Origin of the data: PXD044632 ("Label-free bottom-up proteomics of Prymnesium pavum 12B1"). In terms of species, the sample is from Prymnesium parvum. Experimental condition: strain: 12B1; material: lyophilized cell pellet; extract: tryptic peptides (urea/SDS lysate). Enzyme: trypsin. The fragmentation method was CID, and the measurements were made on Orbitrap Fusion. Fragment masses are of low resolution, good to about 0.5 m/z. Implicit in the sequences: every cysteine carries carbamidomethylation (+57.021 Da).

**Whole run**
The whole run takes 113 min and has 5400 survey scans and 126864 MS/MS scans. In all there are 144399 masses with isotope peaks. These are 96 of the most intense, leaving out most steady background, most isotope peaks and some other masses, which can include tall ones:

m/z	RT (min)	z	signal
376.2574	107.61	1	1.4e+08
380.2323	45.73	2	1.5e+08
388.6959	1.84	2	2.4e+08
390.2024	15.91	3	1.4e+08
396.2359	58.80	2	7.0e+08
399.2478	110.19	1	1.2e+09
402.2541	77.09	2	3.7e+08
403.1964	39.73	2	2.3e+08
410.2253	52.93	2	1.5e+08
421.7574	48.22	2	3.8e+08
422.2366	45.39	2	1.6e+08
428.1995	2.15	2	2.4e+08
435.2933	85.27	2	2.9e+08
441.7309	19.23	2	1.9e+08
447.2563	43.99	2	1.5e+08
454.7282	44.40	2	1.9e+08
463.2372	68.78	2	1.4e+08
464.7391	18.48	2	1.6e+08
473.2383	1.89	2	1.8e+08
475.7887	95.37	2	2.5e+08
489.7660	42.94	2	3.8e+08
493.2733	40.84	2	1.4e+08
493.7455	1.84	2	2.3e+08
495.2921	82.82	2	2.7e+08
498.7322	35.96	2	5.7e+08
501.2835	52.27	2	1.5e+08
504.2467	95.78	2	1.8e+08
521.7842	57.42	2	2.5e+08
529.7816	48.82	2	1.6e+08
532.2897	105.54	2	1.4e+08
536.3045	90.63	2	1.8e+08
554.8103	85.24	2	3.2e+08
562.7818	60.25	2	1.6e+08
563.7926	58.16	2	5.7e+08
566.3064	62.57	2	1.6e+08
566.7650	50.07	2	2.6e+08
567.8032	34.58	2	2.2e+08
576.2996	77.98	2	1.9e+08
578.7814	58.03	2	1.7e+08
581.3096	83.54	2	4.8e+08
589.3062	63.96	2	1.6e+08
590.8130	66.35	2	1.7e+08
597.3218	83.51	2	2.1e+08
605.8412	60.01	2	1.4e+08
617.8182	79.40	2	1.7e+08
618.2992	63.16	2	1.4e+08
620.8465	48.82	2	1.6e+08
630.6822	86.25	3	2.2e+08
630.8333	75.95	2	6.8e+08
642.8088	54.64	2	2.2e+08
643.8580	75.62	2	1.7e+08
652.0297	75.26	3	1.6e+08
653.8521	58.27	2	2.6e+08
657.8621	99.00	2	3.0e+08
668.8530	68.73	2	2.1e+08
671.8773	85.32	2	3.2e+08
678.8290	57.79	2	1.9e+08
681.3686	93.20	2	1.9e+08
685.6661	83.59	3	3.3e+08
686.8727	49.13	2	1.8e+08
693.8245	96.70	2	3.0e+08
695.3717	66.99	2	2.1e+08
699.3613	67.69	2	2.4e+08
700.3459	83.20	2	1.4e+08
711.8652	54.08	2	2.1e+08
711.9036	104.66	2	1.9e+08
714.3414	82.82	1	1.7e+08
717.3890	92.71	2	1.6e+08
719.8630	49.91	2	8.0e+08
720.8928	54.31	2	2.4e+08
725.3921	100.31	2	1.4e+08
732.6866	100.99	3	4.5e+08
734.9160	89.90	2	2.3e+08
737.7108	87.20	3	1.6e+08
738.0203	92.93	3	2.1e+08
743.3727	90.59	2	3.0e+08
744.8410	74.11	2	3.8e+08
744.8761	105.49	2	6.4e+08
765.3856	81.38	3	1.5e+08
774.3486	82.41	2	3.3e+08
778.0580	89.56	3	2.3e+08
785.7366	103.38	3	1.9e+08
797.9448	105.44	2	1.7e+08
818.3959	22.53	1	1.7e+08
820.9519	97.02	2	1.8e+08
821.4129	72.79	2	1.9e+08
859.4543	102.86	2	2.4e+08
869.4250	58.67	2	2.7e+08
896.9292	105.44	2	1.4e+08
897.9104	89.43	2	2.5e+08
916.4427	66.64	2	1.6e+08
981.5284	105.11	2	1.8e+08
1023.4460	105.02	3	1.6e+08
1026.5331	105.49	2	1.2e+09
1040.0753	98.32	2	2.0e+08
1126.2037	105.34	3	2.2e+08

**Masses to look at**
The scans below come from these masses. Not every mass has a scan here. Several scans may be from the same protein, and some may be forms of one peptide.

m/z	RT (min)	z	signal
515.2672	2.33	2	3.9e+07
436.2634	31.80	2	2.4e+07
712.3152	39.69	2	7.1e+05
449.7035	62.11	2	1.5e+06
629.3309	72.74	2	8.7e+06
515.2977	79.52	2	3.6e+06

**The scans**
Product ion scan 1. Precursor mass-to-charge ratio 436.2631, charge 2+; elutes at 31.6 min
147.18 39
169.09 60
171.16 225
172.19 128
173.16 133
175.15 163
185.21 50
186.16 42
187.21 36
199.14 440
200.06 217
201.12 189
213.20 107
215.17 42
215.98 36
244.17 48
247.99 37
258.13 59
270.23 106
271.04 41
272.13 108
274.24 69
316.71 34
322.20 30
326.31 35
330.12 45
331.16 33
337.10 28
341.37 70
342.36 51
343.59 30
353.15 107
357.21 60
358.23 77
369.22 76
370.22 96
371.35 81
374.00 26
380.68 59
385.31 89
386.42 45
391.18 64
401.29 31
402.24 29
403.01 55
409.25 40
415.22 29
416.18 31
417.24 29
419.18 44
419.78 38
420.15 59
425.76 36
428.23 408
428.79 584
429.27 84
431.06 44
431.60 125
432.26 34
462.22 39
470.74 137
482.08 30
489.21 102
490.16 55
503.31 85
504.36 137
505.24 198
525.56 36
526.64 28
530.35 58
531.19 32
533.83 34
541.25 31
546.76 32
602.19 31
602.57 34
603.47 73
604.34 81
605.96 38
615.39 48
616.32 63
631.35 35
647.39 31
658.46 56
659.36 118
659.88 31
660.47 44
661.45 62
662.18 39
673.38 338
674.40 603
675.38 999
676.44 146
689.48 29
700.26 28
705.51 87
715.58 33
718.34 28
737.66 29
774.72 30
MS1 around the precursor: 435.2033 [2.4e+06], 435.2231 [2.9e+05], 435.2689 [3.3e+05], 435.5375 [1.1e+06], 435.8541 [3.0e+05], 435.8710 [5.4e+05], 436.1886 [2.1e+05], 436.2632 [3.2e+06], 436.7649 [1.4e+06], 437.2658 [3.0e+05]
Best match: PTGLTALAK, probability 0.70; or something else, probability 0.30
Identified fragments: 199.14 b2; 428.23 precursor-NH3^2+; 673.38 y7; 171.16 a2; 385.31 y4-NH3; 503.31 y5; 369.22 b4; 147.18 y1; 541.25 b6

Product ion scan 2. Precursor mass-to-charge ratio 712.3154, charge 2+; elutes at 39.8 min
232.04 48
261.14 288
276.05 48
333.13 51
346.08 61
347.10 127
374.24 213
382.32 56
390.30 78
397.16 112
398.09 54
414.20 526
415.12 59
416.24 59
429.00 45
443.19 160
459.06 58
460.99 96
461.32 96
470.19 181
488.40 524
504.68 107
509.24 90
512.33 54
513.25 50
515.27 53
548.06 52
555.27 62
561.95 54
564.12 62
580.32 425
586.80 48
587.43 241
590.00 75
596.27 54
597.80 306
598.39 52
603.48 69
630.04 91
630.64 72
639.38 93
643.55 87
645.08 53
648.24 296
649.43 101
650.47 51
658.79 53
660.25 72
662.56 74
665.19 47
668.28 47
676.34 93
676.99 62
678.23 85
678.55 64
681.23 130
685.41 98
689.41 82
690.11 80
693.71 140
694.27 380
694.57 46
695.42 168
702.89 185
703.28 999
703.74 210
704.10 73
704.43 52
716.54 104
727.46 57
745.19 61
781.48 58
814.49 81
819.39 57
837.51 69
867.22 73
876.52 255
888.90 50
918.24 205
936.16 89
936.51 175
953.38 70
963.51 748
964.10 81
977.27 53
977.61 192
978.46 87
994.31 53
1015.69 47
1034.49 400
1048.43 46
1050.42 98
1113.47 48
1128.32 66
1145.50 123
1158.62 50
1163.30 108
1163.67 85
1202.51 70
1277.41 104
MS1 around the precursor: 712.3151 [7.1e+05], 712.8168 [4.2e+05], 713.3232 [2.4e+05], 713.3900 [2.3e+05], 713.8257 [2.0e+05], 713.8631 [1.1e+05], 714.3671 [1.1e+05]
Best match: AGTCASCEVNLGGK, probability 0.99
Identified fragments: 703.28 precursor-H2O^2+; 963.51 y9; 488.40 y5; 1034.49 y10; 597.80 y11^2+; 261.14 y3; 876.52 y8; 587.43 y6; 374.24 y4; 470.19 y5-H2O; 936.51 b9; 443.19 b5-H2O; 1145.50 b11-H2O; 716.54 y7; 1277.41 b13; 1050.42 b10; 461.32 b5; 1163.67 b11; 390.30 b4; 1202.51 b12-H2O; 837.51 b8; 819.39 b8-H2O

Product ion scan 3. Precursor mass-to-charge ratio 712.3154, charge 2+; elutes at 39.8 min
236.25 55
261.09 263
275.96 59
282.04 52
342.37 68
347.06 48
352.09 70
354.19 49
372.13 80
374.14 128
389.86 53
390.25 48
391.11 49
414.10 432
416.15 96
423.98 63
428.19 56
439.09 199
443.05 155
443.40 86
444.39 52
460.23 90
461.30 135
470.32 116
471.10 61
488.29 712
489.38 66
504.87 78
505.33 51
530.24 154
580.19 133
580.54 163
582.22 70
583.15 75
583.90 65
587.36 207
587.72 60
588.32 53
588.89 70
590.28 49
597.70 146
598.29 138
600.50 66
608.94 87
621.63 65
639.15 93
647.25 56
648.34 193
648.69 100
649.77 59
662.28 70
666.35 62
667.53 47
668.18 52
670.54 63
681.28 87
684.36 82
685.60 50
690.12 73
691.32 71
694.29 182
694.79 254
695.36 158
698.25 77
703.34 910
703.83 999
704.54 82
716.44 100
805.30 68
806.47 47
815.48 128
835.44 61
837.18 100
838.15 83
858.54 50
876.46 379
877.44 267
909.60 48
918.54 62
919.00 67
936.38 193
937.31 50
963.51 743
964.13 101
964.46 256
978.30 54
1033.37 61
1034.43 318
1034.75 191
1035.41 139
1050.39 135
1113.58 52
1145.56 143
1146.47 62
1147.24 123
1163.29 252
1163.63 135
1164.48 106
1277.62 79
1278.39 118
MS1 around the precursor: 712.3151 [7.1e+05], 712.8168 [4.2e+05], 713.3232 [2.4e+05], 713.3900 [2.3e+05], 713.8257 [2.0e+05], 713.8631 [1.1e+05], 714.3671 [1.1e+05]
The same precursor as scan 2 and at about the same time. Shared peaks include that scan's y4, y5, y6, y7, y8, y9, y10 and y11^2+.
Best match: AGTCASCEVNLGGK, probability 0.99
Identified fragments: 703.34 precursor-H2O^2+; 963.51 y9; 488.29 y5; 876.46 y8; 1034.43 y10; 877.44 y8 iso1; 261.09 y3; 587.36 y6; 936.38 b9; 648.34 y12^2+; 530.24 b6-H2O; 597.70 y11^2+; 1145.56 b11-H2O; 1163.63 b11; 461.30 b5; 1050.39 b10; 374.14 y4; 470.32 y5-H2O; 1164.48 b11 iso1; 716.44 y7; 837.18 b8; 372.13 b4-H2O; 489.38 y5 iso1; 1033.37 b10-NH3; 937.31 b9 iso1; 390.25 b4

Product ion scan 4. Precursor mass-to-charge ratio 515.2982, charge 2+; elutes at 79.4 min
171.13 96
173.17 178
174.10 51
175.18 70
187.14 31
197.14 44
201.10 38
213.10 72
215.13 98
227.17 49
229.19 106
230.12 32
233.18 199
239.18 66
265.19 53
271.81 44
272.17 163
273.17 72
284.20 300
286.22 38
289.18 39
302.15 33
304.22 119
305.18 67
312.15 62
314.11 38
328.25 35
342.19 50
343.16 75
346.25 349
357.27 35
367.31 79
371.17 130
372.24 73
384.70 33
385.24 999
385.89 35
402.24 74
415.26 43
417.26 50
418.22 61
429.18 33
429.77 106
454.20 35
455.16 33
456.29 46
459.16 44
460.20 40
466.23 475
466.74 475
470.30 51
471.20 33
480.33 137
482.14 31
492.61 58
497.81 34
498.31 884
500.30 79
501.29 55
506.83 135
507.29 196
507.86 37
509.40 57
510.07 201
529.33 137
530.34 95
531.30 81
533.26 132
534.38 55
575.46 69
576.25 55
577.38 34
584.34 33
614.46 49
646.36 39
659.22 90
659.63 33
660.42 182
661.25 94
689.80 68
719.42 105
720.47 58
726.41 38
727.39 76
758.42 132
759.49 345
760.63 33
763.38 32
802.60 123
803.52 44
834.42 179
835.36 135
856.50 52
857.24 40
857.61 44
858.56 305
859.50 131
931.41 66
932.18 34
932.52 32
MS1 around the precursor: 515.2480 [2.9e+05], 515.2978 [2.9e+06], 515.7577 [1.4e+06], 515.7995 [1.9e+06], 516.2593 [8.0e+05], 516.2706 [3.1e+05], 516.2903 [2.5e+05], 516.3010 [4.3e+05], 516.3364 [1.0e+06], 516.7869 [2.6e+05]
Best match: TAVVELLER, probability 0.90
Identified fragments: 173.17 b2; 272.17 b3; 758.42 y6; 371.17 b4; 304.22 y2; 659.22 y5; 500.30 b5; 175.18 y1; 417.26 y3; 726.41 b7

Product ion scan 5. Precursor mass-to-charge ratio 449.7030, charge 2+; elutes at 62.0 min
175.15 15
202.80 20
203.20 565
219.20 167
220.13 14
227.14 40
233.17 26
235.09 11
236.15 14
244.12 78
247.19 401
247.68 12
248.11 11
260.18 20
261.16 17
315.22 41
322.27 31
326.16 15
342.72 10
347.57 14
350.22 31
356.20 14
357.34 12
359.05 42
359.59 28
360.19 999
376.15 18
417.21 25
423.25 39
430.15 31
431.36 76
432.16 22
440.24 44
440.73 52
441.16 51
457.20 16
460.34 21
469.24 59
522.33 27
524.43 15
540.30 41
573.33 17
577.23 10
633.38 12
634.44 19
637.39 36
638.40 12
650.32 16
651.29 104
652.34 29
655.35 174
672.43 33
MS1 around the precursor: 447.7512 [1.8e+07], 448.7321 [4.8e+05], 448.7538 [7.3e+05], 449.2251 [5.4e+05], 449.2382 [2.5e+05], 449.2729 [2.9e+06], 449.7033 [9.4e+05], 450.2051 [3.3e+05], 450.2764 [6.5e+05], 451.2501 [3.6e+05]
Best match: DQDAFFR, probability 0.90
Identified fragments: 655.35 y5; 244.12 b2; 469.24 y3; 440.73 precursor-H2O^2+; 359.05 b3; 540.30 y4; 227.14 b2-NH3; 637.39 y5-H2O; 322.27 y2; 430.15 b4; 522.33 y4-H2O

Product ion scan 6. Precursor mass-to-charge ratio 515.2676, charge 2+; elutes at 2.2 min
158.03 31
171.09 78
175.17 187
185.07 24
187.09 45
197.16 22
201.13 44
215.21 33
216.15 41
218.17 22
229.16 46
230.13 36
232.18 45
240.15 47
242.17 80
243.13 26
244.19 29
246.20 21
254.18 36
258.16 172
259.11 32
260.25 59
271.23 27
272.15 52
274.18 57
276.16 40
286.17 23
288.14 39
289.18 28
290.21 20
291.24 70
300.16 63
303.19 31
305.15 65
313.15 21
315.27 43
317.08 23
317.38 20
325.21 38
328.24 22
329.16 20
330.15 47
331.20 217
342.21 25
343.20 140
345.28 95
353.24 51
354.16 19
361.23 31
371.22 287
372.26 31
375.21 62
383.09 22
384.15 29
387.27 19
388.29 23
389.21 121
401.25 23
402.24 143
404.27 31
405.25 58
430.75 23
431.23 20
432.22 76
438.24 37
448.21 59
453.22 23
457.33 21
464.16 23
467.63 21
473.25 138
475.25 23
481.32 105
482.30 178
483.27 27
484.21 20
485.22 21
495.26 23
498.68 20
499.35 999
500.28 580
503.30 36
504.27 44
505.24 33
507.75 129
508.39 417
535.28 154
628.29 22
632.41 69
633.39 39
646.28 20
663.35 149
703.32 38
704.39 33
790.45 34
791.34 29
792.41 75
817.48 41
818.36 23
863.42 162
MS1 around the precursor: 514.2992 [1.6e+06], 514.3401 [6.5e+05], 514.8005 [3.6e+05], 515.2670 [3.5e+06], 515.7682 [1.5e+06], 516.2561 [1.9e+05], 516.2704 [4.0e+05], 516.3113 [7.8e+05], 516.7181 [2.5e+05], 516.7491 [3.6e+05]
Best match: none found

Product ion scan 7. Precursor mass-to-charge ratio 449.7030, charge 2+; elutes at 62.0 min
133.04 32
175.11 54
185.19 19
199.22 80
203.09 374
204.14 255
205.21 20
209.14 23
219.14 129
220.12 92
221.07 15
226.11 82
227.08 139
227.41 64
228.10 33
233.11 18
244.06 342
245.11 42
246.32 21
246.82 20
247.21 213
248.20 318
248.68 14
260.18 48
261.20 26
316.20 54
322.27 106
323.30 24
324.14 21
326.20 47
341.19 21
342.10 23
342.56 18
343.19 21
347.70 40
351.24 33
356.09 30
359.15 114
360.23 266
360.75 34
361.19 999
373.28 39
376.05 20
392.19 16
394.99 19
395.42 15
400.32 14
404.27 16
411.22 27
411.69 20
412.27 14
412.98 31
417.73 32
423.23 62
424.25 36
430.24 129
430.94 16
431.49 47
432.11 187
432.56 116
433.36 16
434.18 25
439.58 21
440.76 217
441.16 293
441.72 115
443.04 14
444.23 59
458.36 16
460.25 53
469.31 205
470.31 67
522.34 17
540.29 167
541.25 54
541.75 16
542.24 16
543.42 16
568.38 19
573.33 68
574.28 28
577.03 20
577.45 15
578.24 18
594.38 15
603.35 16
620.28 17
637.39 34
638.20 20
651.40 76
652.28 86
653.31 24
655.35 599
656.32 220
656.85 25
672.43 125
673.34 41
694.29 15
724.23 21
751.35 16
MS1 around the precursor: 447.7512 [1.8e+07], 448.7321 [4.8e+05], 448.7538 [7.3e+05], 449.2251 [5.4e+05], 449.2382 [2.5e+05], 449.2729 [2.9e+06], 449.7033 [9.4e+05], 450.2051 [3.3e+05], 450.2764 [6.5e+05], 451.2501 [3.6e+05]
The same precursor as scan 5 and at about the same time. Shared peaks include that scan's b2, b3, b4, y2, y3, y4 and y5.
Best match: DQDAFFR, probability 0.99
Identified fragments: 655.35 y5; 244.06 b2; 656.32 y5 iso1; 440.76 precursor-H2O^2+; 469.31 y3; 540.29 y4; 227.08 b2-NH3; 430.24 b4; 359.15 b3; 322.27 y2; 226.11 b2-H2O; 470.31 y3 iso1; 175.11 y1; 541.25 y4 iso1; 637.39 y5-H2O; 342.10 b3-NH3; 724.23 b6; 341.19 b3-H2O

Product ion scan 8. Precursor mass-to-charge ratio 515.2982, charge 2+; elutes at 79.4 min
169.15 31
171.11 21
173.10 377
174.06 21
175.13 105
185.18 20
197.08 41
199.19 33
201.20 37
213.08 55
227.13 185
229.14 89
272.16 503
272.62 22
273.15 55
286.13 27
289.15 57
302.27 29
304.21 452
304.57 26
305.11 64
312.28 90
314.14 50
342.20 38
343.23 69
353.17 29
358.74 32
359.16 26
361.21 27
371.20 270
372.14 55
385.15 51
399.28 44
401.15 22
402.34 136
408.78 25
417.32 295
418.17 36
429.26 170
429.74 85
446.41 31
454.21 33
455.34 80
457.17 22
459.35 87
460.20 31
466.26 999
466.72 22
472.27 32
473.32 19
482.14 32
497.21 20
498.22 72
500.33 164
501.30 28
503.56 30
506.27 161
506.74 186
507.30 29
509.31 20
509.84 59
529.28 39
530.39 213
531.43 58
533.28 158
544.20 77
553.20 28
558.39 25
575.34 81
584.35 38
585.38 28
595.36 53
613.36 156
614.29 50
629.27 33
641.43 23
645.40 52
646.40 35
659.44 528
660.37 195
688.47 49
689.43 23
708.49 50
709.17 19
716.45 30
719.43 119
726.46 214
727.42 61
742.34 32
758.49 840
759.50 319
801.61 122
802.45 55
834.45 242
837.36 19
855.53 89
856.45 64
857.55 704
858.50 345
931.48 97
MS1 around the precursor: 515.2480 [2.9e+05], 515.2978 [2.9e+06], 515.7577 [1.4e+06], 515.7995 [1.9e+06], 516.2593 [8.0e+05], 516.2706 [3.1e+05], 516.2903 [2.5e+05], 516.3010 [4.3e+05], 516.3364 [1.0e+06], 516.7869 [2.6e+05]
The same precursor as scan 4 and at about the same time. Shared peaks include that scan's b4, b5, b7, y1, y2, y3, y5 and y6.
Best match: TAVVELLER, probability 0.99
Identified fragments: 758.49 y6; 857.55 y7; 659.44 y5; 272.16 b3; 304.21 y2; 173.10 b2; 858.50 y7 iso1; 759.50 y6 iso1; 417.32 y3; 371.20 b4; 726.46 b7; 530.39 y4; 660.37 y5 iso1; 429.26 y7^2+; 500.33 b5; 506.27 precursor-H2O^2+; 613.36 b6; 175.13 y1; 855.53 b8; 727.42 b7 iso1; 531.43 y4 iso1; 372.14 b4 iso1; 595.36 b6-H2O; 614.29 b6 iso1; 708.49 b7-H2O; 399.28 y3-H2O; 418.17 y3 iso1; 353.17 b4-H2O; 501.30 b5 iso1; 641.43 y5-H2O

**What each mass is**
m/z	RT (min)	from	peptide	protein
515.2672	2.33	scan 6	not assigned	-
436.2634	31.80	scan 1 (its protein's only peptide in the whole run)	PTGLTALAK (uncertain)	Solute-binding protein family 3/N-terminal domain-containing protein (A0AB34JAX4), if the peptide is right (rests on one peptide)
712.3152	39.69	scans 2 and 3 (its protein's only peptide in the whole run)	AGTCASCEVNLGGK	2Fe-2S ferredoxin-type domain-containing protein (A0AB34JJM4) (rests on one peptide)
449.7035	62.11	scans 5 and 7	DQDAFFR	Plant heme peroxidase family profile domain-containing protein (A0AB34K399)
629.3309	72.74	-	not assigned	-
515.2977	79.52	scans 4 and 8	TAVVELLER	Plant heme peroxidase family profile domain-containing protein (A0AB34K399)

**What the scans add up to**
- Scans 4, 5, 7 and 8: 2 peptides of Plant heme peroxidase family profile domain-containing protein (AB1Y20_009049, A0AB34K399). These scans cover residues 304-310 and 459-467 of its 491 residues.